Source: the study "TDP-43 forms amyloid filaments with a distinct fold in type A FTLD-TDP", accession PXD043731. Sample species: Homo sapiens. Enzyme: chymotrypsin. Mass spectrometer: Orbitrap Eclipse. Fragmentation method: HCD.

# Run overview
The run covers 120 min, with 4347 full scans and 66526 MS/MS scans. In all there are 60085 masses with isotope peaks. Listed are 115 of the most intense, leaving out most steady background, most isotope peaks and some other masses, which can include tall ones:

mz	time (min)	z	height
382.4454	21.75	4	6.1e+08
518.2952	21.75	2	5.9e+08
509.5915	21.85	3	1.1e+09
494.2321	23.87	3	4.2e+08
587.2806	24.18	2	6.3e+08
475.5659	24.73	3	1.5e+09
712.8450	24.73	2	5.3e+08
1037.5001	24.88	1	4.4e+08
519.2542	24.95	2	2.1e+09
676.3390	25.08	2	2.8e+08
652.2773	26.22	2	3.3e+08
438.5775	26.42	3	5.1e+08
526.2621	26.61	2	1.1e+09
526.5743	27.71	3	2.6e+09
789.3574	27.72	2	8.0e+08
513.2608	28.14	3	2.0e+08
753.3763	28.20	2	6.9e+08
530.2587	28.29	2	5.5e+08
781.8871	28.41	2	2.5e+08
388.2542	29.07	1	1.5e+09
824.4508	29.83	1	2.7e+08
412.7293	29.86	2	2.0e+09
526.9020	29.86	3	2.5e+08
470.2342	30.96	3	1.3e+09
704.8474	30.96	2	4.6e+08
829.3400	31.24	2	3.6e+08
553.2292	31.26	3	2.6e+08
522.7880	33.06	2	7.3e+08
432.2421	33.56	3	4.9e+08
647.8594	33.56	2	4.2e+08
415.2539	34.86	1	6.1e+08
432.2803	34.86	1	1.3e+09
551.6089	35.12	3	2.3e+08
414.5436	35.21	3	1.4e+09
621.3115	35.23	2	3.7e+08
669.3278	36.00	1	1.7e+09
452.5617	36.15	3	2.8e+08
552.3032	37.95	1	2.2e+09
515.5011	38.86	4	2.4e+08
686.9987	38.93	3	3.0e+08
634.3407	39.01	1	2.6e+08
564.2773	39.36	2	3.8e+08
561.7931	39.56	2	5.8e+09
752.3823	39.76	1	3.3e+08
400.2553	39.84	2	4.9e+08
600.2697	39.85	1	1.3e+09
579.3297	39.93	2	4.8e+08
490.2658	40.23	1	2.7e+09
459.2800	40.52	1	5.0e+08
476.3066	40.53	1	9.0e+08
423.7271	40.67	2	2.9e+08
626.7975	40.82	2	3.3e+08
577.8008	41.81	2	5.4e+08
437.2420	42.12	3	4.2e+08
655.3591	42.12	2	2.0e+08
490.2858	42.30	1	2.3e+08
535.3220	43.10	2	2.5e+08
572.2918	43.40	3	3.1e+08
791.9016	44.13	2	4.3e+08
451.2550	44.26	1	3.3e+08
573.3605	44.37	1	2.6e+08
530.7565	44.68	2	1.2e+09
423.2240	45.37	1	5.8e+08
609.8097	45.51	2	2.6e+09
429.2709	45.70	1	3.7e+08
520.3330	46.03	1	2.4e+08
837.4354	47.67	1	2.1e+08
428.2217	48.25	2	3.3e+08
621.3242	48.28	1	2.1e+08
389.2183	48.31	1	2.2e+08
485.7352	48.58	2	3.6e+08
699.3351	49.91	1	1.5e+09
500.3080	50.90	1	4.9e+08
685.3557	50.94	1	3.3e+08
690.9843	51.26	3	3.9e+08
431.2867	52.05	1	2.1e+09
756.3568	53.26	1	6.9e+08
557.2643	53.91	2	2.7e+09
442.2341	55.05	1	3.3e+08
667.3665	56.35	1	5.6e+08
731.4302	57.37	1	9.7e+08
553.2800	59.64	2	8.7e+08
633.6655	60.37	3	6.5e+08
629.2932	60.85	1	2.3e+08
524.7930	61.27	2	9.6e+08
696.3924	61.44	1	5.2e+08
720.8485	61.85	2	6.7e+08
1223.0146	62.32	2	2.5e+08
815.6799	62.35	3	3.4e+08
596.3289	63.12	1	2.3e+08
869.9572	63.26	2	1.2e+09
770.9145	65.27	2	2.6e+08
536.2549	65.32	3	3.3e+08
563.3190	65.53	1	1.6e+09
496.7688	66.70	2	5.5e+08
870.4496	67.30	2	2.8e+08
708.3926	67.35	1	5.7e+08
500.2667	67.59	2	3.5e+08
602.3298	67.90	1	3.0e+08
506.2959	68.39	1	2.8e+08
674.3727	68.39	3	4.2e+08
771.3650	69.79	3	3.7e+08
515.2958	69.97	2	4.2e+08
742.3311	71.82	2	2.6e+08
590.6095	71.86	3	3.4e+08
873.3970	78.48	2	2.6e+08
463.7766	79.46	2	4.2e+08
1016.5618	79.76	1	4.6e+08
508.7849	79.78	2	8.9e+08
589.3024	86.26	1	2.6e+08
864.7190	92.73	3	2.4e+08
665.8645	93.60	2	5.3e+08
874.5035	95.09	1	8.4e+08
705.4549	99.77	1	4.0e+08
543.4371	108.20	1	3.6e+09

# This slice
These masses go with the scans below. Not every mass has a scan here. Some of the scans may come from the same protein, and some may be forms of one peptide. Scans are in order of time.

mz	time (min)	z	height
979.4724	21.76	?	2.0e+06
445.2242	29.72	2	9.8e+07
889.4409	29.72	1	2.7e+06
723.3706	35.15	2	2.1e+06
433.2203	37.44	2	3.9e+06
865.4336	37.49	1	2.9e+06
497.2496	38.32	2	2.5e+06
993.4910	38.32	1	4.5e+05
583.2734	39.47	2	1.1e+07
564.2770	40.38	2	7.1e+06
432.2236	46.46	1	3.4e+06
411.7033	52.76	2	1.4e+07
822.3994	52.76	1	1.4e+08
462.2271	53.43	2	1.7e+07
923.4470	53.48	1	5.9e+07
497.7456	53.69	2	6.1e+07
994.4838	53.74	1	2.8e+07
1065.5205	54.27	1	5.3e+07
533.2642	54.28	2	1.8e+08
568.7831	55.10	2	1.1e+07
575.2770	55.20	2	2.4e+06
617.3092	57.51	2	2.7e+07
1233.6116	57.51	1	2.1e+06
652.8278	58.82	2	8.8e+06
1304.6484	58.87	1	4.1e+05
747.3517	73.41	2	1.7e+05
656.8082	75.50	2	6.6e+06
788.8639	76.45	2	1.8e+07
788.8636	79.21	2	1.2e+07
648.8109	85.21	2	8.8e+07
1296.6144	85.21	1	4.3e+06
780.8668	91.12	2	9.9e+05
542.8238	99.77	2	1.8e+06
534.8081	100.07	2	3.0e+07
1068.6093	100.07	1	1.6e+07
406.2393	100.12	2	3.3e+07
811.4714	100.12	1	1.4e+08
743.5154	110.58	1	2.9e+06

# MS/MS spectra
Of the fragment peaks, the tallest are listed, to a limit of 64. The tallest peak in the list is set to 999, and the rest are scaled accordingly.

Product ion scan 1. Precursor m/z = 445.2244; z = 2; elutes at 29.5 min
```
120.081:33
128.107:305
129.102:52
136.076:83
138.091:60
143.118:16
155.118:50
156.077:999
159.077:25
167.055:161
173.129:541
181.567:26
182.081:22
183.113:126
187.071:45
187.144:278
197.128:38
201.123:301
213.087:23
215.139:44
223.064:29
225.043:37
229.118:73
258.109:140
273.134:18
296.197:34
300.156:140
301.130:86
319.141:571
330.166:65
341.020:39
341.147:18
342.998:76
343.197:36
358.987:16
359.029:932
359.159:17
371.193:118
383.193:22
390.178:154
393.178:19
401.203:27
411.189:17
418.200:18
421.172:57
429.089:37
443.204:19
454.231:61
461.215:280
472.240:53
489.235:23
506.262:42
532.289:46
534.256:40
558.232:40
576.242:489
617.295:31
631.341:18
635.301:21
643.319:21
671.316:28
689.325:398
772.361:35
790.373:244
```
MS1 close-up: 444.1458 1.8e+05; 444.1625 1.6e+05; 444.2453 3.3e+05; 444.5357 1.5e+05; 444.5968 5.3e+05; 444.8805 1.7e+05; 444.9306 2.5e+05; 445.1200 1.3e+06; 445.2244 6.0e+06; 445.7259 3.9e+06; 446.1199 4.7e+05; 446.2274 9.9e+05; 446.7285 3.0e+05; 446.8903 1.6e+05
Sequence: VTLDAAYH
Match confidence: firm, 99%
From: Myelin and lymphocyte protein (MAL, P21145)
Assignments:
- 136.076: imm Y
- 156.077: y1
- 159.077: int DA-CO
- 173.129: a2
- 183.113: b2-H2O
- 187.071: int DA
- 187.144: int TL-CO
- 197.128: int TL-H2O
- 201.123: b2
- 215.139: int TL
- 229.118: int LD
- 258.109: int DAA
- 296.197: b3-H2O
- 300.156: int LDA
- 301.130: y2-H2O
- 319.141: y2
- 330.166: int TLD
- 371.193: int LDAA
- 390.178: y3
- 401.203: int TLDA
- 421.172: int DAAY
- 443.204: y4-H2O
- 461.215: y4
- 558.232: y5-H2O
- 576.242: y5
- 671.316: y6-H2O
- 689.325: y6
- 772.361: y7-H2O
- 790.373: y7

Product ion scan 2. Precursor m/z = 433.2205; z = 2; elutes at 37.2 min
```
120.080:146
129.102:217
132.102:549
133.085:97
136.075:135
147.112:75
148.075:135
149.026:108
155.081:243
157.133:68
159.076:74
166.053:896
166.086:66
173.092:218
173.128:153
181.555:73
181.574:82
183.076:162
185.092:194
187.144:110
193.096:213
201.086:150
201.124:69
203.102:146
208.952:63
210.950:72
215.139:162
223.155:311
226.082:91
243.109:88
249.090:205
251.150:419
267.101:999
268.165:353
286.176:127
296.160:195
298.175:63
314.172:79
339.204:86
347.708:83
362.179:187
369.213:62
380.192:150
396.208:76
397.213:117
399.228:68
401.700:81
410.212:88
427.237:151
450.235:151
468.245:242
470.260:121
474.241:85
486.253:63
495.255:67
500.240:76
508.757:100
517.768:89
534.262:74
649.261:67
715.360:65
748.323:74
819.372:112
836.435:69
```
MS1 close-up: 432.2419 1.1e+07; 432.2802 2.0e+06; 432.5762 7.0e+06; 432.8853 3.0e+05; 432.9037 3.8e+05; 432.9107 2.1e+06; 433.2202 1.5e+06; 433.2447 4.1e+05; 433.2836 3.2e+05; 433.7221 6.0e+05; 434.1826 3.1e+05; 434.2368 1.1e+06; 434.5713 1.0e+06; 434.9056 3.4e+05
Sequence: EALATITM(ox)
Match confidence: firm, 99%
From: Myelin and lymphocyte protein (MAL, P21145)
Assignments:
- 166.053: y1
- 173.092: a2
- 183.076: b2-H2O
- 201.086: b2
- 203.102: y2-CH4SO
- 249.090: y2-H2O
- 267.101: y2
- 286.176: a3
- 296.160: b3-H2O
- 314.172: b3
- 362.179: y3-H2O
- 468.245: b5-H2O
- 486.253: b5
- 534.262: y5-H2O

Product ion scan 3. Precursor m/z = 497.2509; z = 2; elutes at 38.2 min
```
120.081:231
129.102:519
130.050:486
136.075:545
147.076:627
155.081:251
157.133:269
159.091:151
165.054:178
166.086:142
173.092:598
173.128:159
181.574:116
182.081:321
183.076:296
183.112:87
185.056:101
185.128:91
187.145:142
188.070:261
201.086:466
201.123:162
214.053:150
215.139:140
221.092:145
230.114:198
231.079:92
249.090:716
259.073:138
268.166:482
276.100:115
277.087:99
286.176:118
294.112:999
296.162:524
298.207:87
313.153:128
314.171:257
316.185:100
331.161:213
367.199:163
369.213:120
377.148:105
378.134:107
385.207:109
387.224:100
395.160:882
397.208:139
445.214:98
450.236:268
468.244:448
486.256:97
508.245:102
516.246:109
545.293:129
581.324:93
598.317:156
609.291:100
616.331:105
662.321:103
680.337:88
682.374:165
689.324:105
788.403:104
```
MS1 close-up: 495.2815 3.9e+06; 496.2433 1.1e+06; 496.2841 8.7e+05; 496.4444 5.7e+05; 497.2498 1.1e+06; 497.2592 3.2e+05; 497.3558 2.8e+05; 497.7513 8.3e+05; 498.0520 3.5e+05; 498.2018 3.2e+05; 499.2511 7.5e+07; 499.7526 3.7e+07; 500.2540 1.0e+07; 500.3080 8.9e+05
Compared with scan 2, the neutral mass is about 128.06 Da heavier. Recurring here: that scan's b2, b3 and b5. Shifted by that mass: that scan's y1 to 294.112 (y2 here), y2 to 395.160 (y3 here).
Sequence: EALATITM(ox)Q
Match confidence: firm, 99%
From: Myelin and lymphocyte protein (MAL, P21145)
Assignments:
- 130.050: y1-NH3
- 147.076: y1
- 157.133: int AL-CO
- 173.092: a2
- 183.076: b2-H2O
- 185.128: int AL
- 187.145: int TI-CO
- 201.086: b2
- 215.139: int TI
- 230.114: y2-CH4SO
- 231.079: int TM(ox)-H2O
- 249.090: int TM(ox)
- 276.100: y2-H2O
- 277.087: y2-NH3
- 286.176: a3
- 294.112: y2
- 296.162: b3-H2O
- 314.171: b3
- 316.185: int TIT
- 331.161: y3-CH4SO
- 367.199: b4-H2O
- 377.148: y3-H2O
- 378.134: y3-NH3
- 385.207: b4
- 387.224: int ATIT
- 395.160: y3
- 468.244: b5-H2O
- 486.256: b5
- 508.245: y4
- 545.293: y5-CH4SO
- 581.324: b6-H2O
- 609.291: y5
- 616.331: y6-CH4SO
- 662.321: y6-H2O
- 682.374: b7-H2O

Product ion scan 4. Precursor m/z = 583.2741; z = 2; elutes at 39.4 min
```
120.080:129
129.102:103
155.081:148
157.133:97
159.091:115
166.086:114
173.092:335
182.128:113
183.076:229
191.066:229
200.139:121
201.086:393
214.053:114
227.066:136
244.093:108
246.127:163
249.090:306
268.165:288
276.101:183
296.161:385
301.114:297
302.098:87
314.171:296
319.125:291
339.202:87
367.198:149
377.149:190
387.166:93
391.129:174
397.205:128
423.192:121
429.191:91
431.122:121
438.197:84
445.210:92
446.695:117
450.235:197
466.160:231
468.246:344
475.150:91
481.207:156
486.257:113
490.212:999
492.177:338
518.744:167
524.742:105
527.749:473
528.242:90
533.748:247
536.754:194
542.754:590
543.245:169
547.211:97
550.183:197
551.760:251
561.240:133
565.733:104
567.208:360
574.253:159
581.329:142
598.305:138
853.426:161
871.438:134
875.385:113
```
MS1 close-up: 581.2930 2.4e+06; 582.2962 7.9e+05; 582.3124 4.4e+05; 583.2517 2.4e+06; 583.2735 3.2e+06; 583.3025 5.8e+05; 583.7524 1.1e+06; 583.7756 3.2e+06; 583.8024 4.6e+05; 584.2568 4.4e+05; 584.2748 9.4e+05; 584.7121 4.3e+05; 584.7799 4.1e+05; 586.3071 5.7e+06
Compared with scan 3, this peptide measures about 172.05 Da heavier. Recurring here: scan 3's b2, b3 and b5. Shifted by that mass: scan 3's y1 to 319.125 (y3 here), y2 to 466.160 (y4 here), y3 to 567.208 (y5 here).
Sequence: EALATITM(ox)QDG
Match confidence: firm, 99%
From: Myelin and lymphocyte protein (MAL, P21145)
Assignments:
- 173.092: a2
- 183.076: b2-H2O
- 191.066: y2
- 201.086: b2
- 296.161: b3-H2O
- 301.114: y3-H2O
- 302.098: y3-NH3
- 314.171: b3
- 319.125: y3
- 367.198: b4-H2O
- 377.149: int TM(ox)Q
- 391.129: int M(ox)QD
- 466.160: y4
- 468.246: b5-H2O
- 486.257: b5
- 492.177: int TM(ox)QD
- 550.183: y5-NH3
- 567.208: y5
- 581.329: b6-H2O

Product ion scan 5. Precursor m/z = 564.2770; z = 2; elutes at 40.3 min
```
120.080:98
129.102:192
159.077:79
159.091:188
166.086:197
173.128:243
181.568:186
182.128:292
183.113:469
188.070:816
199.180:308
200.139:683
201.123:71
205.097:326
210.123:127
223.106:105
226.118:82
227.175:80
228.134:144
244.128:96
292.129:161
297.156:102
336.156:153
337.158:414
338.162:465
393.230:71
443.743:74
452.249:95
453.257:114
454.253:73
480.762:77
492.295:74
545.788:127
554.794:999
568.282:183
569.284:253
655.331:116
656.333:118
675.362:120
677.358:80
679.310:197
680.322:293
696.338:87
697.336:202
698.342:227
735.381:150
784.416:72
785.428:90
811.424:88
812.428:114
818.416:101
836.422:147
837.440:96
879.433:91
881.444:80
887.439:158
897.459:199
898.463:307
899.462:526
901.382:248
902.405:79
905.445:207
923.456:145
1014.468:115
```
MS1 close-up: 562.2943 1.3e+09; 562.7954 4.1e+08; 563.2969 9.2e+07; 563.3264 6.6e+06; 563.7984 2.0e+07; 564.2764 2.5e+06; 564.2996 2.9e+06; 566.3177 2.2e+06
Sequence: IIGAHGGETSW
Match confidence: firm, 99%
From: Myelin and lymphocyte protein (MAL, P21145)
Assignments:
- 159.091: imm W
- 199.180: a2
- 205.097: y1
- 227.175: b2
- 292.129: y2
- 492.295: b5
- 735.381: b8
- 818.416: b9-H2O
- 836.422: b9
- 901.382: y9
- 905.445: b10-H2O
- 923.456: b10
- 1014.468: y10

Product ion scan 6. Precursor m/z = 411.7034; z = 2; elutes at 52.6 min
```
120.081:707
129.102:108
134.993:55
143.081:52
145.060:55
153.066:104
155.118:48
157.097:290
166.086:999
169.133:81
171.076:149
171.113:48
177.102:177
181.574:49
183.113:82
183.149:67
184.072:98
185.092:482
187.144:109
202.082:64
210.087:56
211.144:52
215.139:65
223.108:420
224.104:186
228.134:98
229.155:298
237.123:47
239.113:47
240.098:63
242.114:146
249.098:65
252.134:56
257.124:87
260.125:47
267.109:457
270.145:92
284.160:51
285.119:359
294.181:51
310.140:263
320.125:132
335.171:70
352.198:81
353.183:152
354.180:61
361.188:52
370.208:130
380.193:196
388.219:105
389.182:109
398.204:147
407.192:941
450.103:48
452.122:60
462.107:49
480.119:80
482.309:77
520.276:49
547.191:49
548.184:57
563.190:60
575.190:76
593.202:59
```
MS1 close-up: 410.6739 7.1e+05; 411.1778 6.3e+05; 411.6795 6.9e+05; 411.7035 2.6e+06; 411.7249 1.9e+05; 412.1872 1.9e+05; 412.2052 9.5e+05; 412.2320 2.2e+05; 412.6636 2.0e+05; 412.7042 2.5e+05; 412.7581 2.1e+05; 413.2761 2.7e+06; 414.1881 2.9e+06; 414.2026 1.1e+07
Sequence: GGSTLPSGF
Match confidence: firm, 99%
From: Myelin and lymphocyte protein (MAL, P21145)
Assignments:
- 120.081: imm F
- 145.060: int GS
- 157.097: int PS-CO
- 166.086: y1
- 183.149: int LP-CO
- 184.072: b3-H2O
- 185.092: int PS
- 187.144: int TL-CO
- 202.082: b3
- 211.144: int LP
- 215.139: int TL
- 223.108: y2
- 224.104: int PSG-H2O
- 242.114: int PSG
- 285.119: b4-H2O
- 310.140: y3
- 389.182: y4-H2O
- 398.204: b5-H2O
- 407.192: y4
- 520.276: y5

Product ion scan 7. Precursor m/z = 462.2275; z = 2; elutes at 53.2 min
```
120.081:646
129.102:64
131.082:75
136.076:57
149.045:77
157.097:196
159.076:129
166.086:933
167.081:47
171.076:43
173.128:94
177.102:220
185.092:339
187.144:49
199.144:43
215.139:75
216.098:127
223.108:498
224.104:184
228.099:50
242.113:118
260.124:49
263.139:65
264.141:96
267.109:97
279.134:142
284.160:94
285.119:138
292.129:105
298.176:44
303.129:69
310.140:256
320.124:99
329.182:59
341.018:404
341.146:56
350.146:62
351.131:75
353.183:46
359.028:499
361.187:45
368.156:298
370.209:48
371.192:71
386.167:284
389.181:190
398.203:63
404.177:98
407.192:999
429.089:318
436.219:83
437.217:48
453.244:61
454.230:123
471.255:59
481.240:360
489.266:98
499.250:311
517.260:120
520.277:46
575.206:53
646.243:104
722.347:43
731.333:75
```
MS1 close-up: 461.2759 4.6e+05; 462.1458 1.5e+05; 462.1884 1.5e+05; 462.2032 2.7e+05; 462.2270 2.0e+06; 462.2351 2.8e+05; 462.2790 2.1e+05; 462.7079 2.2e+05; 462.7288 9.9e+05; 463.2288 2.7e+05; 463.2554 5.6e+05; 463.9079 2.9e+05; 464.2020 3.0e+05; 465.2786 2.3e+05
Compared with scan 6, this peptide measures about 101.05 Da heavier. Shared peaks include that scan's y1, y2, y3, y4 and y5. Shifted by that mass: that scan's b3 to 303.129 (b4 here).
Sequence: TGGSTLPSGF
Match confidence: firm, 99%
From: Myelin and lymphocyte protein (MAL, P21145)
Assignments:
- 120.081: imm F
- 131.082: a2
- 157.097: int PS-CO
- 159.076: b2
- 166.086: y1
- 167.081: int PS-H2O
- 185.092: int PS
- 187.144: int TL-CO
- 215.139: int TL
- 216.098: b3
- 223.108: y2
- 224.104: int PSG-H2O
- 242.113: int PSG
- 285.119: b4-H2O
- 292.129: y3-H2O
- 298.176: int LPS
- 303.129: b4
- 310.140: y3
- 386.167: b5-H2O
- 389.181: y4-H2O
- 404.177: b5
- 407.192: y4
- 489.266: a6
- 499.250: b6-H2O
- 517.260: b6
- 520.277: y5

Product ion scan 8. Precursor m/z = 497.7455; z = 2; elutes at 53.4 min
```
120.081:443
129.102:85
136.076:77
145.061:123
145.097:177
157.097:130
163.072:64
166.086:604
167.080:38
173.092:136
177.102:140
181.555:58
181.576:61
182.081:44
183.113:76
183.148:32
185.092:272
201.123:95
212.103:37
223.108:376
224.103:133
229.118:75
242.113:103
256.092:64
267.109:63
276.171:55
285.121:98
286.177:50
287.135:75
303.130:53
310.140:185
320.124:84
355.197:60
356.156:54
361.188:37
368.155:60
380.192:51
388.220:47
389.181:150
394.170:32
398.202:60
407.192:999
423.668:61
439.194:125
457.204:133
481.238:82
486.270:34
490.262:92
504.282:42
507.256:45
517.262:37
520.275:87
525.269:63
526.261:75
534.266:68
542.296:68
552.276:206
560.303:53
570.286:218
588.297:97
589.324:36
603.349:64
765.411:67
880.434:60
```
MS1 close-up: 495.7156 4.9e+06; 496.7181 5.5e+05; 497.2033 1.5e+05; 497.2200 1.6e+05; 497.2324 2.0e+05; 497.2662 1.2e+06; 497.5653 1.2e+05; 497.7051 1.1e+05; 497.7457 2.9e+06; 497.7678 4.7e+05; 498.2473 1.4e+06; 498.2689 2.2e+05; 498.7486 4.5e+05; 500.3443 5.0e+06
Relative to scan 7, this peptide measures about 71.04 Da heavier. The peaks in common include that scan's y1, y2, y3, y4 and y5. Moved by the same mass: scan 7's b3 to 287.135 (b4 here), b6 to 588.297 (b7 here).
Sequence: ATGGSTLPSGF
Match confidence: firm, 99%
From: Myelin and lymphocyte protein (MAL, P21145)
Assignments:
- 120.081: imm F
- 145.061: int GS
- 145.097: a2
- 157.097: int PS-CO
- 166.086: y1
- 167.080: int PS-H2O
- 173.092: b2
- 185.092: int PS
- 212.103: b3-H2O
- 223.108: y2
- 224.103: int PSG-H2O
- 242.113: int PSG
- 287.135: b4
- 303.130: int TGGS
- 310.140: y3
- 355.197: int LPSG
- 356.156: b5-H2O
- 389.181: y4-H2O
- 407.192: y4
- 457.204: b6-H2O
- 520.275: y5
- 560.303: a7
- 570.286: b7-H2O
- 588.297: b7

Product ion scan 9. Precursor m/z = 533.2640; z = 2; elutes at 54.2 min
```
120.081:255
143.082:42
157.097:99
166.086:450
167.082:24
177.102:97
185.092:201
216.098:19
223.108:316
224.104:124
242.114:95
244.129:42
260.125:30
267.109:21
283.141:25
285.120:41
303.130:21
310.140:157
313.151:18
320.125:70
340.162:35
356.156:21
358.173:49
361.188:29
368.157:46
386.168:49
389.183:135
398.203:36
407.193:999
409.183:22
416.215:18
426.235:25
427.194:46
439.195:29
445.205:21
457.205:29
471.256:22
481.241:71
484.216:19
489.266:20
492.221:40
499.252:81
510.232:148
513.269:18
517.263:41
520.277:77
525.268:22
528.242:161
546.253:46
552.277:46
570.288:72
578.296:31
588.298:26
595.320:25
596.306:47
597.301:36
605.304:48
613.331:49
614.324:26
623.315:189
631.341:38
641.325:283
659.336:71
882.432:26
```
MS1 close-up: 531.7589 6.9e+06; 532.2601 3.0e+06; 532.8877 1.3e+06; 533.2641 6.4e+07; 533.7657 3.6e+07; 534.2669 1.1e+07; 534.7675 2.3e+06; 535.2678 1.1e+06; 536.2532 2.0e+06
Against scan 8, this peptide measures about 71.04 Da heavier. The peaks in common include scan 8's y1, y2, y3, y4 and y5. Shifted by that mass: that scan's b2 to 244.129 (b3 here), b4 to 358.173 (b5 here), b7 to 659.336 (b8 here).
Sequence: AATGGSTLPSGF
Match confidence: firm, 99%
From: Myelin and lymphocyte protein (MAL, P21145)
Assignments:
- 120.081: imm F
- 143.082: b2
- 157.097: int PS-CO
- 166.086: y1
- 167.082: int PS-H2O
- 185.092: int PS
- 216.098: int TGG
- 223.108: y2
- 224.104: int PSG-H2O
- 242.114: int PSG
- 244.129: b3
- 283.141: b4-H2O
- 303.130: int TGGS
- 310.140: y3
- 340.162: b5-H2O
- 358.173: b5
- 389.183: y4-H2O
- 407.193: y4
- 427.194: b6-H2O
- 445.205: b6
- 520.277: y5
- 528.242: b7-H2O
- 546.253: b7
- 631.341: a8
- 641.325: b8-H2O
- 659.336: b8
- 882.432: b11-H2O

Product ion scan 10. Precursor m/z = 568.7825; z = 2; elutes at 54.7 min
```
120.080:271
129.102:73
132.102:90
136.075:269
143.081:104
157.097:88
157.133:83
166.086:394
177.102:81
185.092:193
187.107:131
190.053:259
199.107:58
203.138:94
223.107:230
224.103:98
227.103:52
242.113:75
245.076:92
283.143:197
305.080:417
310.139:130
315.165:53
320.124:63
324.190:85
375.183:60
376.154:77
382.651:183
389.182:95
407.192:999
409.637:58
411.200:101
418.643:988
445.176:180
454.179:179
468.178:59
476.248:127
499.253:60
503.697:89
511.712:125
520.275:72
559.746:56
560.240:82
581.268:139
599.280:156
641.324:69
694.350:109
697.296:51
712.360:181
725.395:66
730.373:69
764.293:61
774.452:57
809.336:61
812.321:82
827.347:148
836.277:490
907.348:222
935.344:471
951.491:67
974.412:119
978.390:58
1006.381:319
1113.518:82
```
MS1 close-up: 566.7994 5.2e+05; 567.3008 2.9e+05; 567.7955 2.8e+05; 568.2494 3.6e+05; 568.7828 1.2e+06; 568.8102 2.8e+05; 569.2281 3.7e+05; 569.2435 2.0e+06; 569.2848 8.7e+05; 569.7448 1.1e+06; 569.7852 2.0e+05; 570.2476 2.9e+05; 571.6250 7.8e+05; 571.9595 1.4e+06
Against scan 9, the neutral mass is about 71.04 Da heavier. The peaks in common include that scan's b2, y1, y2, y3, y4 and y5. Moved by the same mass: scan 9's b3 to 315.165 (b4 here), b8 to 730.373 (b9 here).
Sequence: AAATGGSTLPSGF
Match confidence: firm, 99%
From: Myelin and lymphocyte protein (MAL, P21145)
Assignments:
- 120.080: imm F
- 143.081: b2
- 166.086: y1
- 223.107: y2
- 224.103: int PSG-H2O
- 242.113: int PSG
- 310.139: y3
- 315.165: b4
- 389.182: y4-H2O
- 407.192: y4
- 411.200: b6-H2O
- 520.275: y5
- 599.280: b8-H2O
- 712.360: b9-H2O
- 730.373: b9

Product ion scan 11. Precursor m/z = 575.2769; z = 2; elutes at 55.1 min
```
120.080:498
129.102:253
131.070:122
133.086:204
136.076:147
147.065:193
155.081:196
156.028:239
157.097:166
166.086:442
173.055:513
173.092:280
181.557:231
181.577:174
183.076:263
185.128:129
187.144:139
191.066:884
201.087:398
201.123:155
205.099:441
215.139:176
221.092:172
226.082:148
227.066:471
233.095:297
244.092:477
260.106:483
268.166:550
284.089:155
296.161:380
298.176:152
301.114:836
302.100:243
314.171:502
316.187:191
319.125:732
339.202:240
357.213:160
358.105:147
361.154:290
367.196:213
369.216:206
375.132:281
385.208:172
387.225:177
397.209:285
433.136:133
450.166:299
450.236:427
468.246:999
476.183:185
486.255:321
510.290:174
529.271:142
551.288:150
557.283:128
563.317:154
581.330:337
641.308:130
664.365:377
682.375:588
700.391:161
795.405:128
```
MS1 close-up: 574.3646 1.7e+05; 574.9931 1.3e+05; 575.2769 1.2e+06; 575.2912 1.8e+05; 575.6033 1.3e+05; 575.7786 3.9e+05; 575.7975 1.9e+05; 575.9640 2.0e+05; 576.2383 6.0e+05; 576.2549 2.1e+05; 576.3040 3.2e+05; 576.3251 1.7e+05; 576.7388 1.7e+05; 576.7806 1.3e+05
Against scan 4, this peptide measures about 15.99 Da lighter. Recurring here: that scan's b2, b3, b5, y2 and y3. Moved by the same mass: scan 4's y4 to 450.166.
Sequence: EALATITMQDG
Match confidence: firm, 99%
From: Myelin and lymphocyte protein (MAL, P21145)
Assignments:
- 173.055: y2-H2O
- 173.092: a2
- 183.076: b2-H2O
- 185.128: int AL
- 187.144: int TI-CO
- 191.066: y2
- 201.087: b2
- 205.099: int TM-CO
- 215.139: int TI
- 233.095: int TM
- 244.092: int QD
- 260.106: int MQ
- 296.161: b3-H2O
- 298.176: int TIT-H2O
- 301.114: y3-H2O
- 302.100: y3-NH3
- 314.171: b3
- 316.187: int TIT
- 319.125: y3
- 357.213: a4
- 361.154: int TMQ
- 367.196: b4-H2O
- 375.132: int MQD
- 385.208: b4
- 387.225: int ATIT
- 433.136: y4-NH3
- 450.166: y4
- 468.246: b5-H2O
- 476.183: int TMQD
- 486.255: b5
- 581.330: b6-H2O
- 682.375: b7-H2O
- 700.391: b7

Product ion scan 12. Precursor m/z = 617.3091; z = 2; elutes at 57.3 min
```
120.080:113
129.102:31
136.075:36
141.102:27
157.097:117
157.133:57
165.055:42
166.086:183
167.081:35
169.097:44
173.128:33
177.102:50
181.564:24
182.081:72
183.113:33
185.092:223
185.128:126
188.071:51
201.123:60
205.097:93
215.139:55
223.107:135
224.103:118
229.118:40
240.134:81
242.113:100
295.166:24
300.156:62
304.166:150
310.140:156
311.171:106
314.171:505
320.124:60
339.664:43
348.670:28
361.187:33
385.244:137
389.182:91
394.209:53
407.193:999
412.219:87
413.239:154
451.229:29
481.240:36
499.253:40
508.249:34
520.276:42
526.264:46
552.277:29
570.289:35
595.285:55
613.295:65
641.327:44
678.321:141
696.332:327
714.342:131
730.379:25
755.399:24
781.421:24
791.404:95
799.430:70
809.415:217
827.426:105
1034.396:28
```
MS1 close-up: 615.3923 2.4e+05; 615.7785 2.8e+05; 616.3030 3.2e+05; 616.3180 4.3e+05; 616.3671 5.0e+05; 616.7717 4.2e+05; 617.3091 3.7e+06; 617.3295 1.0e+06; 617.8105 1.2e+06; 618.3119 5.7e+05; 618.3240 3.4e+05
Relative to scan 10, this peptide measures about 97.05 Da heavier. Recurring here: scan 10's y1, y2, y3, y4 and y5. Shifted by that mass: scan 10's b2 to 240.134 (b3 here), b4 to 412.219 (b5 here), b9 to 827.426 (b10 here).
Sequence: PAAATGGSTLPSGF
Match confidence: firm, 99%
From: Myelin and lymphocyte protein (MAL, P21145)
Assignments:
- 120.080: imm F
- 141.102: a2
- 157.097: int PS-CO
- 166.086: y1
- 167.081: int PS-H2O
- 169.097: b2
- 185.092: int PS
- 205.097: y2-H2O
- 215.139: int TL
- 223.107: y2
- 224.103: int PSG-H2O
- 240.134: b3
- 242.113: int PSG
- 310.140: y3
- 311.171: b4
- 389.182: y4-H2O
- 394.209: b5-H2O
- 407.193: y4
- 412.219: b5
- 451.229: b6-H2O
- 508.249: b7-H2O
- 520.276: y5
- 526.264: b7
- 595.285: b8-H2O
- 613.295: b8
- 696.332: b9-H2O
- 714.342: b9
- 799.430: a10
- 809.415: b10-H2O
- 827.426: b10

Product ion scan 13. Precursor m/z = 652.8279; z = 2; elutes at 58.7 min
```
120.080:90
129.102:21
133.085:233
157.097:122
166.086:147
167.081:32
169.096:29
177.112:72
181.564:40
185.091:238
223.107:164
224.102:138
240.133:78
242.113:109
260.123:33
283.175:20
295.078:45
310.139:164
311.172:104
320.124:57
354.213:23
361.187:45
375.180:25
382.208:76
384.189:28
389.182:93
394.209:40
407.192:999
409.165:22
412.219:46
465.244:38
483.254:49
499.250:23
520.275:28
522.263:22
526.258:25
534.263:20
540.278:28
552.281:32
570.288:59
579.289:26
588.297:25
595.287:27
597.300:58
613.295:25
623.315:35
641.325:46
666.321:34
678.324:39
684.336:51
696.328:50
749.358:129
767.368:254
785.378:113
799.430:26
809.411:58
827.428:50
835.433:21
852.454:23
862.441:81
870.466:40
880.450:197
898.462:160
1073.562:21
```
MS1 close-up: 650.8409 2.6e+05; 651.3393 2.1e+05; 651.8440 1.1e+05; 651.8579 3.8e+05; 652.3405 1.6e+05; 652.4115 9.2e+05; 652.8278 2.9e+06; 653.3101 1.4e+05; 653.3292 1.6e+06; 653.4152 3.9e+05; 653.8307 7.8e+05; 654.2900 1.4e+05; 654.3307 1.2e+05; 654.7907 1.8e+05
Against scan 12, this peptide measures about 71.04 Da heavier. Recurring here: scan 12's y1, y2, y3, y4 and y5. Shifted by that mass: scan 12's b2 to 240.133 (b3 here), b3 to 311.172 (b4 here), b4 to 382.208 (b5 here), b5 to 483.254 (b6 here), b7 to 597.300 (b8 here).
Sequence: APAAATGGSTLPSGF
Match confidence: firm, 99%
From: Myelin and lymphocyte protein (MAL, P21145)
Assignments:
- 120.080: imm F
- 157.097: int PS-CO
- 166.086: y1
- 167.081: int PS-H2O
- 169.096: b2
- 185.091: int PS
- 223.107: y2
- 224.102: int PSG-H2O
- 240.133: b3
- 242.113: int PSG
- 283.175: a4
- 310.139: y3
- 311.172: b4
- 354.213: a5
- 382.208: b5
- 389.182: y4-H2O
- 407.192: y4
- 412.219: int PAAAT
- 465.244: b6-H2O
- 483.254: b6
- 520.275: y5
- 522.263: b7-H2O
- 540.278: b7
- 579.289: b8-H2O
- 597.300: b8
- 666.321: b9-H2O
- 684.336: b9
- 767.368: b10-H2O
- 785.378: b10
- 870.466: a11
- 880.450: b11-H2O
- 898.462: b11

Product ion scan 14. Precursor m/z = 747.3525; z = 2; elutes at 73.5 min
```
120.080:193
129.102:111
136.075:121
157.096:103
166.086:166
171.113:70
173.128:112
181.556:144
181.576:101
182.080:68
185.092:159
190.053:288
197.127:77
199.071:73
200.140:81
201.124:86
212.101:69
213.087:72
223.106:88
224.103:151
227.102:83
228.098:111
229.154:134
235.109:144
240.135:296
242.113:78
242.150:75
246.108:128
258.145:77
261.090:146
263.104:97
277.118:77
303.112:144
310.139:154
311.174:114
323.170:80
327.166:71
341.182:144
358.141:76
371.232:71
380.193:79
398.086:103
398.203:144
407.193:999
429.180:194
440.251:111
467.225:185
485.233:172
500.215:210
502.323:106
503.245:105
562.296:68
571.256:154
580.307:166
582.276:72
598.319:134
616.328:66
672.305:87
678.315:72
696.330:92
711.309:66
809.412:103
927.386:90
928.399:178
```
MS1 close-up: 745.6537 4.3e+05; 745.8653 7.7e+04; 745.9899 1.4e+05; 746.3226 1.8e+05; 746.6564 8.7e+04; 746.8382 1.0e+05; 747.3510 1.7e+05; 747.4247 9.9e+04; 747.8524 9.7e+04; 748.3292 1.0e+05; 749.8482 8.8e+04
Relative to scan 13, this peptide measures about 189.05 Da heavier. Recurring here: scan 13's y1, y2, y3 and y4. Shifted by that mass: that scan's b2 to 358.141 (b3 here), b3 to 429.180 (b4 here), b4 to 500.215 (b5 here), b5 to 571.256 (b6 here), b6 to 672.305 (b7 here).
Sequence: (ac)-M(ox)APAAATGGSTLPSGF
Match confidence: firm, 99%
From: Myelin and lymphocyte protein (MAL, P21145)
Assignments:
- 120.080: imm F
- 166.086: y1
- 190.053: b1
- 223.106: y2
- 224.103: int PSG-H2O
- 228.098: int GST-H2O
- 240.135: int APA
- 242.113: int PSG
- 246.108: int GST
- 261.090: b2
- 310.139: y3
- 311.174: int APAA
- 358.141: b3
- 407.193: y4
- 429.180: b4
- 500.215: b5
- 571.256: b6
- 672.305: b7
- 711.309: b8-H2O

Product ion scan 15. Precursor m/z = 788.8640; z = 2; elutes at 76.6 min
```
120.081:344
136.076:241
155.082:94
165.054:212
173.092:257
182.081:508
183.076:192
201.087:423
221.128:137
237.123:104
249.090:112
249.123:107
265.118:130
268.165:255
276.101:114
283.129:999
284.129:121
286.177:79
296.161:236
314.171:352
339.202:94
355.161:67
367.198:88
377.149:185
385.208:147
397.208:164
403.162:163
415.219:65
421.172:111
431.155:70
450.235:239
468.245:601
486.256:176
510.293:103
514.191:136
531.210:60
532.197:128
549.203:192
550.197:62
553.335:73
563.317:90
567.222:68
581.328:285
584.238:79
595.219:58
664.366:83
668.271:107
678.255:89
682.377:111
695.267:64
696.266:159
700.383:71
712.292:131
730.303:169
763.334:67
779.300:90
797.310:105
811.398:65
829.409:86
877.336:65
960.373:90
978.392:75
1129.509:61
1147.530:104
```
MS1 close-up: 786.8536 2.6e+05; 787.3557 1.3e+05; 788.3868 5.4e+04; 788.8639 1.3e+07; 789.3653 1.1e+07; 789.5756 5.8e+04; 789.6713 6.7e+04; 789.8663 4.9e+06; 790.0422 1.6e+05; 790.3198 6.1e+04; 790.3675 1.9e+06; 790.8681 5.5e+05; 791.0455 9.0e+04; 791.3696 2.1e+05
Relative to scan 4, the neutral mass is about 411.18 Da heavier. The peaks in common include that scan's b2, b3 and b5. Shifted by that mass: scan 4's y3 to 730.303 (y6 here), y4 to 877.336 (y7 here), y5 to 978.392 (y8 here).
Sequence: EALATITM(ox)QDGFTY
Match confidence: firm, 99%
From: Myelin and lymphocyte protein (MAL, P21145)
Assignments:
- 120.081: imm F
- 136.076: imm Y
- 173.092: a2
- 182.081: y1
- 183.076: b2-H2O
- 201.087: b2
- 221.128: int FT-CO
- 249.090: int TM(ox)
- 249.123: int FT
- 265.118: y2-H2O
- 276.101: int M(ox)Q
- 283.129: y2
- 286.177: a3
- 296.161: b3-H2O
- 314.171: b3
- 367.198: b4-H2O
- 377.149: int TM(ox)Q
- 385.208: b4
- 421.172: int DGFT
- 468.245: b5-H2O
- 486.256: b5
- 581.328: b6-H2O
- 584.238: y5-H2O
- 682.377: b7-H2O
- 700.383: b7
- 712.292: y6-H2O
- 730.303: y6
- 829.409: b8-H2O
- 877.336: y7
- 960.373: y8-H2O
- 978.392: y8
- 1129.509: b11-H2O
- 1147.530: b11

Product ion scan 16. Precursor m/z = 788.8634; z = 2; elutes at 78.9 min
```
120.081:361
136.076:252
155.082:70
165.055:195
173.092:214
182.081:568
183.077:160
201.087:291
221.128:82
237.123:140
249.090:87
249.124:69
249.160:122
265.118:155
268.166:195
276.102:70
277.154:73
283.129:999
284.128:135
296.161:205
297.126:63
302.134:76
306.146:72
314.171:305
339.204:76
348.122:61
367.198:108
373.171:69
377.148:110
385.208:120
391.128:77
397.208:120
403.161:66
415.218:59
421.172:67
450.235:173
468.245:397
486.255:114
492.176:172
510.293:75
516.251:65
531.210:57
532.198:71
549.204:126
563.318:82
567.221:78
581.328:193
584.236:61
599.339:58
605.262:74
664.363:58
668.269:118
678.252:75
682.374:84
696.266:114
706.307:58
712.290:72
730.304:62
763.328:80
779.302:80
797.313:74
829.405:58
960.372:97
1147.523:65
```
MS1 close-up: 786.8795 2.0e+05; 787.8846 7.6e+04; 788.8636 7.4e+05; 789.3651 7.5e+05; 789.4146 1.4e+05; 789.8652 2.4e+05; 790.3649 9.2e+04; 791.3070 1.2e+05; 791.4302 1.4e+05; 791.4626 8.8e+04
Same precursor as scan 15, but 2 min later. Shared peaks include scan 15's b2, b3, b4, b5, b11, y1, y2 and y6.
Sequence: EALATITM(ox)QDGFTY
Match confidence: firm, 99%
From: Myelin and lymphocyte protein (MAL, P21145)
Assignments:
- 120.081: imm F
- 136.076: imm Y
- 173.092: a2
- 182.081: y1
- 183.077: b2-H2O
- 201.087: b2
- 221.128: int FT-CO
- 249.090: int TM(ox)
- 249.124: int FT
- 265.118: y2-H2O
- 276.102: int M(ox)Q
- 283.129: y2
- 296.161: b3-H2O
- 306.146: int GFT
- 314.171: b3
- 367.198: b4-H2O
- 377.148: int TM(ox)Q
- 385.208: b4
- 391.128: int M(ox)QD
- 421.172: int DGFT
- 468.245: b5-H2O
- 486.255: b5
- 492.176: int TM(ox)QD
- 581.328: b6-H2O
- 584.236: y5-H2O
- 599.339: b6
- 682.374: b7-H2O
- 712.290: y6-H2O
- 730.304: y6
- 829.405: b8-H2O
- 960.372: y8-H2O
- 1147.523: b11

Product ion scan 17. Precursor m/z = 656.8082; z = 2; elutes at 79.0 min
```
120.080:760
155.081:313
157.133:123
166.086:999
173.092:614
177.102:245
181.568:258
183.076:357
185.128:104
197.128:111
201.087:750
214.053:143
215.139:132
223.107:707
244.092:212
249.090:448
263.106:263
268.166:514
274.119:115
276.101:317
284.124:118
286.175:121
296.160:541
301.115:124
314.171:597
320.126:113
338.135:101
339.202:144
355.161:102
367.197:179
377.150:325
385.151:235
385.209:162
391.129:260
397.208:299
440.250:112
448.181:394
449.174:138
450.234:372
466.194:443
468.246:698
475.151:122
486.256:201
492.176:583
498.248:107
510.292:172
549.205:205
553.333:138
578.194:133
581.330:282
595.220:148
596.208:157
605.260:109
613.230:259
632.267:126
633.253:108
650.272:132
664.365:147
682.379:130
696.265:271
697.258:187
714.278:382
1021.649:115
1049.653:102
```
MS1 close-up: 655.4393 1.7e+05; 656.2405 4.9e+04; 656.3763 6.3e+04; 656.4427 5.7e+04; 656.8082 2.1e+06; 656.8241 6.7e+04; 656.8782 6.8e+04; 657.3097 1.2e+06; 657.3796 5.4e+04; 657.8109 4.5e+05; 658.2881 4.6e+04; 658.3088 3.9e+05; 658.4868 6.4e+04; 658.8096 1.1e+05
Relative to scan 4, this peptide measures about 147.07 Da heavier. The peaks in common include that scan's b2, b3 and b5. Moved by the same mass: scan 4's y2 to 338.135 (y3 here), y3 to 466.194 (y4 here), y4 to 613.230 (y5 here), y5 to 714.278 (y6 here).
Sequence: EALATITM(ox)QDGF
Match confidence: firm, 99%
From: Myelin and lymphocyte protein (MAL, P21145)
Assignments:
- 120.080: imm F
- 157.133: int AL-CO
- 166.086: y1
- 173.092: a2
- 183.076: b2-H2O
- 185.128: int AL
- 197.128: int TI-H2O
- 201.087: b2
- 215.139: int TI
- 223.107: y2
- 244.092: int QD
- 249.090: int TM(ox)
- 276.101: int M(ox)Q
- 286.175: a3
- 296.160: b3-H2O
- 301.115: int QDG
- 314.171: b3
- 320.126: y3-H2O
- 338.135: y3
- 367.197: b4-H2O
- 377.150: int TM(ox)Q
- 385.209: b4
- 391.129: int M(ox)QD
- 448.181: y4-H2O
- 466.194: y4
- 468.246: b5-H2O
- 486.256: b5
- 492.176: int TM(ox)QD
- 581.330: b6-H2O
- 595.220: y5-H2O
- 596.208: y5-NH3
- 613.230: y5
- 682.379: b7-H2O
- 696.265: y6-H2O
- 697.258: y6-NH3
- 714.278: y6

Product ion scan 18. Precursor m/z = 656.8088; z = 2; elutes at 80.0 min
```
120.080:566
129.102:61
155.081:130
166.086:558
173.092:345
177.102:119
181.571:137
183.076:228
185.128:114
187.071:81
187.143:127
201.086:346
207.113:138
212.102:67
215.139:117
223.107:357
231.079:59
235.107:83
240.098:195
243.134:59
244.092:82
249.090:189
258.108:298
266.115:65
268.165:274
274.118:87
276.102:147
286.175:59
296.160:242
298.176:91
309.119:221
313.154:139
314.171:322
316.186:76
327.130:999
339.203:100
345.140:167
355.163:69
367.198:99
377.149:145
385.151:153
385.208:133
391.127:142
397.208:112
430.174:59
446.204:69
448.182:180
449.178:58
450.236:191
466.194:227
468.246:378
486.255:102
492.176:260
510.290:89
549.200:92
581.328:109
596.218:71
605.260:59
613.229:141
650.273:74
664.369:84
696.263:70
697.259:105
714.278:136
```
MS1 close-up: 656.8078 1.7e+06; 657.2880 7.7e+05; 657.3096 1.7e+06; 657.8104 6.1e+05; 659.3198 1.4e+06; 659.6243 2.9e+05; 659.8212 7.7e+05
Same precursor as scan 17. Recurring here: scan 17's b3, b4, b5, y1, y2, y4, y5 and y6.
Sequence: EALATITM(ox)QDGF
Match confidence: firm, 99%
From: Myelin and lymphocyte protein (MAL, P21145)
Assignments:
- 120.080: imm F
- 166.086: y1
- 173.092: a2
- 183.076: b2-H2O
- 185.128: int AL
- 187.143: int TI-CO
- 201.086: b2
- 215.139: int TI
- 223.107: y2
- 231.079: int TM(ox)-H2O
- 244.092: int QD
- 249.090: int TM(ox)
- 276.102: int M(ox)Q
- 286.175: a3
- 296.160: b3-H2O
- 298.176: int TIT-H2O
- 314.171: b3
- 316.186: int TIT
- 367.198: b4-H2O
- 377.149: int TM(ox)Q
- 385.208: b4
- 391.127: int M(ox)QD
- 448.182: y4-H2O
- 466.194: y4
- 468.246: b5-H2O
- 486.255: b5
- 492.176: int TM(ox)QD
- 581.328: b6-H2O
- 613.229: y5
- 696.263: y6-H2O
- 714.278: y6

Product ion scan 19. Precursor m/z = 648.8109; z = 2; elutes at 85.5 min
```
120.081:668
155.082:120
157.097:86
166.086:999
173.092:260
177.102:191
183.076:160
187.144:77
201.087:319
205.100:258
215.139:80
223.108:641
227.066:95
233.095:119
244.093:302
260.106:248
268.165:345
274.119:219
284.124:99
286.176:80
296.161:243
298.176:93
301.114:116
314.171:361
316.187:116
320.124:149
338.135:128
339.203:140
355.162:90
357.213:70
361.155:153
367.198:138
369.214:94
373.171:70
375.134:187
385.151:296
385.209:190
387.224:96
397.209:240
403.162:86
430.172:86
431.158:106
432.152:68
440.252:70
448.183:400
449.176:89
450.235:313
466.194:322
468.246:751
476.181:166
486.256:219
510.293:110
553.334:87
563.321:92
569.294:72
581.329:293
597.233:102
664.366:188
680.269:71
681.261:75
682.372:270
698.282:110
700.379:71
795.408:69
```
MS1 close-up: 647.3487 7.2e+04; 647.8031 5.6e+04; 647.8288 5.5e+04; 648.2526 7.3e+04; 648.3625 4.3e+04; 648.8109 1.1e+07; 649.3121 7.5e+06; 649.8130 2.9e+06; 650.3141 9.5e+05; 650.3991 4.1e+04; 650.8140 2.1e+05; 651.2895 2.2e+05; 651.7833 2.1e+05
Against scan 17, this peptide measures about 15.99 Da lighter. Recurring here: scan 17's b2, b3, b4, b5, y1, y2, y3 and y4. Moved by the same mass: scan 17's y5 to 597.233, y6 to 698.282.
Sequence: EALATITMQDGF
Match confidence: firm, 99%
From: Myelin and lymphocyte protein (MAL, P21145)
Assignments:
- 120.081: imm F
- 166.086: y1
- 173.092: a2
- 183.076: b2-H2O
- 187.144: int TI-CO
- 201.087: b2
- 205.100: int TM-CO
- 215.139: int TI
- 223.108: y2
- 233.095: int TM
- 244.093: int QD
- 260.106: int MQ
- 286.176: a3
- 296.161: b3-H2O
- 298.176: int TIT-H2O
- 301.114: int QDG
- 314.171: b3
- 316.187: int TIT
- 320.124: y3-H2O
- 338.135: y3
- 357.213: a4
- 361.155: int TMQ
- 367.198: b4-H2O
- 375.134: int MQD
- 385.209: b4
- 387.224: int ATIT
- 432.152: int MQDG
- 448.183: y4-H2O
- 466.194: y4
- 468.246: b5-H2O
- 476.181: int TMQD
- 486.256: b5
- 581.329: b6-H2O
- 597.233: y5
- 680.269: y6-H2O
- 681.261: y6-NH3
- 682.372: b7-H2O
- 698.282: y6

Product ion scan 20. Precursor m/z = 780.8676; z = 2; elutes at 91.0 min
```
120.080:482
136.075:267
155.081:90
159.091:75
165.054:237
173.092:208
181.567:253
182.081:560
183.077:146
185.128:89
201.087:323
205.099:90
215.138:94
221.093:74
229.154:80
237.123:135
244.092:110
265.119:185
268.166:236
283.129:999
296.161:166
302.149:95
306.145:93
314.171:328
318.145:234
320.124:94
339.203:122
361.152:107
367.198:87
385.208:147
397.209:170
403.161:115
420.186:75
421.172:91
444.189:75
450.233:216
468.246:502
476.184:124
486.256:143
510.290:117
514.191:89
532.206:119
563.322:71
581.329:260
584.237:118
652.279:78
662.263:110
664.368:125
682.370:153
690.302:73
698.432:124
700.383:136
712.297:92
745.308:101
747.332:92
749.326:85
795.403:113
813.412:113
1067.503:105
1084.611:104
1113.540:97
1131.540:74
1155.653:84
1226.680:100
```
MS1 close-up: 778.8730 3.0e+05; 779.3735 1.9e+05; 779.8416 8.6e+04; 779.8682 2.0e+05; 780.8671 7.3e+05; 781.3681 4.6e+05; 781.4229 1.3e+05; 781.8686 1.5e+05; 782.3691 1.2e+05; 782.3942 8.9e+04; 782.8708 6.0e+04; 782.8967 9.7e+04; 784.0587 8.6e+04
Against scan 16, this peptide measures about 15.99 Da lighter. Shared peaks include that scan's b2, b3, b4, b5, y1 and y2. Moved by the same mass: scan 16's b11 to 1131.540.
Sequence: EALATITMQDGFTY
Match confidence: firm, 99%
From: Myelin and lymphocyte protein (MAL, P21145)
Assignments:
- 120.080: imm F
- 136.075: imm Y
- 173.092: a2
- 182.081: y1
- 183.077: b2-H2O
- 185.128: int AL
- 201.087: b2
- 205.099: int GF
- 215.138: int TI
- 244.092: int QD
- 265.119: y2-H2O
- 283.129: y2
- 296.161: b3-H2O
- 306.145: int GFT
- 314.171: b3
- 320.124: int DGF
- 361.152: int TMQ
- 367.198: b4-H2O
- 385.208: b4
- 421.172: int DGFT
- 468.246: b5-H2O
- 476.184: int TMQD
- 486.256: b5
- 581.329: b6-H2O
- 584.237: y5-H2O
- 700.383: b7
- 712.297: y6-H2O
- 813.412: b8-H2O
- 1131.540: b11

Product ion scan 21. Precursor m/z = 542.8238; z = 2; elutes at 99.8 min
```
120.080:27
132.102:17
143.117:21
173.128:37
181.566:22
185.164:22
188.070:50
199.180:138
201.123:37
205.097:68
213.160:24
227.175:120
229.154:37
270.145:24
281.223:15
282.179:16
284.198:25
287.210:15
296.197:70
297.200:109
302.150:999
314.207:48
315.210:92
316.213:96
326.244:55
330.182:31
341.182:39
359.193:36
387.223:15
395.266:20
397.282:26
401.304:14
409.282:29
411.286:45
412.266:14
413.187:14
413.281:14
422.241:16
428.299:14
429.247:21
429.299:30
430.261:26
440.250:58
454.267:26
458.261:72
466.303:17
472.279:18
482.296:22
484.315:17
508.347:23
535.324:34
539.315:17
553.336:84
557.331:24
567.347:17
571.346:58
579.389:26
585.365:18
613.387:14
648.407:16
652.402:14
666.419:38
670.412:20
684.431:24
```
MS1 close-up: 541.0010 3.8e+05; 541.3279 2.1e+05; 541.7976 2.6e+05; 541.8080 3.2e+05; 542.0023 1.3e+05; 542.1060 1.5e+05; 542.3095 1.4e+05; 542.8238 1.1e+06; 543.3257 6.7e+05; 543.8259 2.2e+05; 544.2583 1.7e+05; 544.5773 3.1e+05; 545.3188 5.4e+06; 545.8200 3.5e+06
Sequence: ILVASSLVPW
Match confidence: firm, 99%
From: Myelin and lymphocyte protein (MAL, P21145)
Assignments:
- 173.128: int SL-CO
- 185.164: int LV-CO
- 199.180: a2
- 201.123: int SL
- 205.097: y1
- 213.160: int LV
- 227.175: b2
- 284.198: int LVA
- 302.150: y2
- 326.244: b3
- 359.193: int ASSL
- 387.223: int SSLV
- 397.282: b4
- 466.303: b5-H2O
- 484.315: b5
- 553.336: b6-H2O
- 571.346: b6
- 666.419: b7-H2O
- 684.431: b7

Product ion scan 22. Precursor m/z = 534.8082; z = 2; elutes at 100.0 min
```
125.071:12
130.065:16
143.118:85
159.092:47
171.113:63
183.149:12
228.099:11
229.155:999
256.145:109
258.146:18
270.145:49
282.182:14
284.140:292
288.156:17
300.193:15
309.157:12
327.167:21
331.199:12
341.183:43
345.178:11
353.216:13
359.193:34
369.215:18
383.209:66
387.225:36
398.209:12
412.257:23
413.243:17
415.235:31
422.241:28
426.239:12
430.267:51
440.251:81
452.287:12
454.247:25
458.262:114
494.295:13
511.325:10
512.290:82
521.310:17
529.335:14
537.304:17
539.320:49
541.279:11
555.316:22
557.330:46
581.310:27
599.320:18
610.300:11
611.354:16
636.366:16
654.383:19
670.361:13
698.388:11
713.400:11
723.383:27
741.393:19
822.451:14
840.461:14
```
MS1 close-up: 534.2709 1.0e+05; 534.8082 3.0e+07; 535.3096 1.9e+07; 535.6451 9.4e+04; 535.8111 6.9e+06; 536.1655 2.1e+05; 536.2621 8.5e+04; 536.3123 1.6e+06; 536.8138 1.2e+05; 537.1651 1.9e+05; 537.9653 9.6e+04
Sequence: VASSLVPWPL
Match confidence: firm, 99%
From: Myelin and lymphocyte protein (MAL, P21145)
Assignments:
- 143.118: a2
- 159.092: imm W
- 171.113: b2
- 229.155: y2
- 256.145: int PW-CO
- 258.146: b3
- 270.145: int SSL-H2O
- 282.182: int SLV-H2O
- 284.140: int PW
- 288.156: int SSL
- 300.193: int SLV
- 327.167: b4-H2O
- 345.178: b4
- 359.193: int ASSL
- 383.209: int VPW
- 387.225: int SSLV
- 415.235: y3
- 430.267: a5
- 440.251: b5-H2O
- 458.262: b5
- 512.290: y4
- 529.335: a6
- 539.320: b6-H2O
- 557.330: b6
- 611.354: y5
- 654.383: b7
- 822.451: b8-H2O
- 840.461: b8

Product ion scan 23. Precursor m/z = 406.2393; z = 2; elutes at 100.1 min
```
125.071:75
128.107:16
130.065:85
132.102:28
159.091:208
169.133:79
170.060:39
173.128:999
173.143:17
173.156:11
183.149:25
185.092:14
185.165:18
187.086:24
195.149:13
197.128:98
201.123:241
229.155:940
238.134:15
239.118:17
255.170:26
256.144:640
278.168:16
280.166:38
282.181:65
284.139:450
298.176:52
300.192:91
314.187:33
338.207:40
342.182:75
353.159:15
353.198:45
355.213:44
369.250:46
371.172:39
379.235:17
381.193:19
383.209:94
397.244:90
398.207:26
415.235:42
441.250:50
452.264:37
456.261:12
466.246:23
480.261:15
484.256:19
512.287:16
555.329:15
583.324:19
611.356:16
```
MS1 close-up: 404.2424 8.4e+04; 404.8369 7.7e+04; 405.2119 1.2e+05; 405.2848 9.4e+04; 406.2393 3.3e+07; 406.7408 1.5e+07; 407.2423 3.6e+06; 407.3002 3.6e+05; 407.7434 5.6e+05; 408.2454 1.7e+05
Against scan 22, this peptide measures about 257.14 Da lighter. The peaks in common include that scan's y2, y3, y4 and y5. Moved by the same mass: scan 22's b5 to 201.123 (b2 here), b6 to 300.192 (b3 here), b7 to 397.244 (b4 here), b8 to 583.324 (b5 here).
Sequence: SLVPWPL
Match confidence: firm, 99%
From: Myelin and lymphocyte protein (MAL, P21145)
Assignments:
- 132.102: y1
- 159.091: imm W
- 169.133: int VP-CO
- 173.128: a2
- 197.128: int VP
- 201.123: b2
- 229.155: y2
- 256.144: int PW-CO
- 282.181: b3-H2O
- 284.139: int PW
- 300.192: b3
- 369.250: a4
- 379.235: b4-H2O
- 381.193: int PWP
- 383.209: int VPW
- 397.244: b4
- 415.235: y3
- 480.261: int VPWP
- 512.287: y4
- 555.329: a5
- 583.324: b5
- 611.356: y5

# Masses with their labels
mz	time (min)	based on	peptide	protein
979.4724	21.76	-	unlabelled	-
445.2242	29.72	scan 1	VTLDAAYH	MAL
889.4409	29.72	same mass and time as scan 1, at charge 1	VTLDAAYH	MAL
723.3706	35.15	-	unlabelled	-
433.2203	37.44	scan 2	EALATITM(ox)	MAL
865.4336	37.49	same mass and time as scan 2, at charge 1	EALATITM(ox)	MAL
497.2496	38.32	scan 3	EALATITM(ox)Q	MAL
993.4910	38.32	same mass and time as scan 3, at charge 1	EALATITM(ox)Q	MAL
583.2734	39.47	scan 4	EALATITM(ox)QDG	MAL
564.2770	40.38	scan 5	IIGAHGGETSW	MAL
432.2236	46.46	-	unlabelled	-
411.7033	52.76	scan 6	GGSTLPSGF	MAL
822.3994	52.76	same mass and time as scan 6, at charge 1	GGSTLPSGF	MAL
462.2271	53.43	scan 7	TGGSTLPSGF	MAL
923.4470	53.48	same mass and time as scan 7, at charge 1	TGGSTLPSGF	MAL
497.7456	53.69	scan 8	ATGGSTLPSGF	MAL
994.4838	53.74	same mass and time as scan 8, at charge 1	ATGGSTLPSGF	MAL
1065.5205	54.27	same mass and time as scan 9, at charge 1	AATGGSTLPSGF	MAL
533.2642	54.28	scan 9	AATGGSTLPSGF	MAL
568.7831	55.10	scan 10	AAATGGSTLPSGF	MAL
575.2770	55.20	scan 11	EALATITMQDG	MAL
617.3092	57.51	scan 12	PAAATGGSTLPSGF	MAL
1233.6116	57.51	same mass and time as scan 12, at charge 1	PAAATGGSTLPSGF	MAL
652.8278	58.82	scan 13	APAAATGGSTLPSGF	MAL
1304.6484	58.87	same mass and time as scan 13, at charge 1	APAAATGGSTLPSGF	MAL
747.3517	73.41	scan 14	(ac)-M(ox)APAAATGGSTLPSGF	MAL
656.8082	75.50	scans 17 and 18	EALATITM(ox)QDGF	MAL
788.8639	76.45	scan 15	EALATITM(ox)QDGFTY	MAL
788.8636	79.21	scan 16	EALATITM(ox)QDGFTY	MAL
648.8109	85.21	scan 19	EALATITMQDGF	MAL
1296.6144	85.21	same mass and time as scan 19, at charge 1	EALATITMQDGF	MAL
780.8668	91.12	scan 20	EALATITMQDGFTY	MAL
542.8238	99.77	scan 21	ILVASSLVPW	MAL
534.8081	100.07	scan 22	VASSLVPWPL	MAL
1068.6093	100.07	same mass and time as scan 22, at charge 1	VASSLVPWPL	MAL
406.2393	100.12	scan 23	SLVPWPL	MAL
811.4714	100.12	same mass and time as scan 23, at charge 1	SLVPWPL	MAL
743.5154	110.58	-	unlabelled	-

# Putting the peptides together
- Scans 1, 2, 3, 4, 5, 6, 7, 8, 9, 10, 11, 12, 13, 14, 15, 16, 17, 18, 19, 20, 21, 22 and 23: 18 peptides of Myelin and lymphocyte protein (MAL, P21145). These scans cover residues 1-16, 39-50, 74-92 and 106-119 of its 153 residues.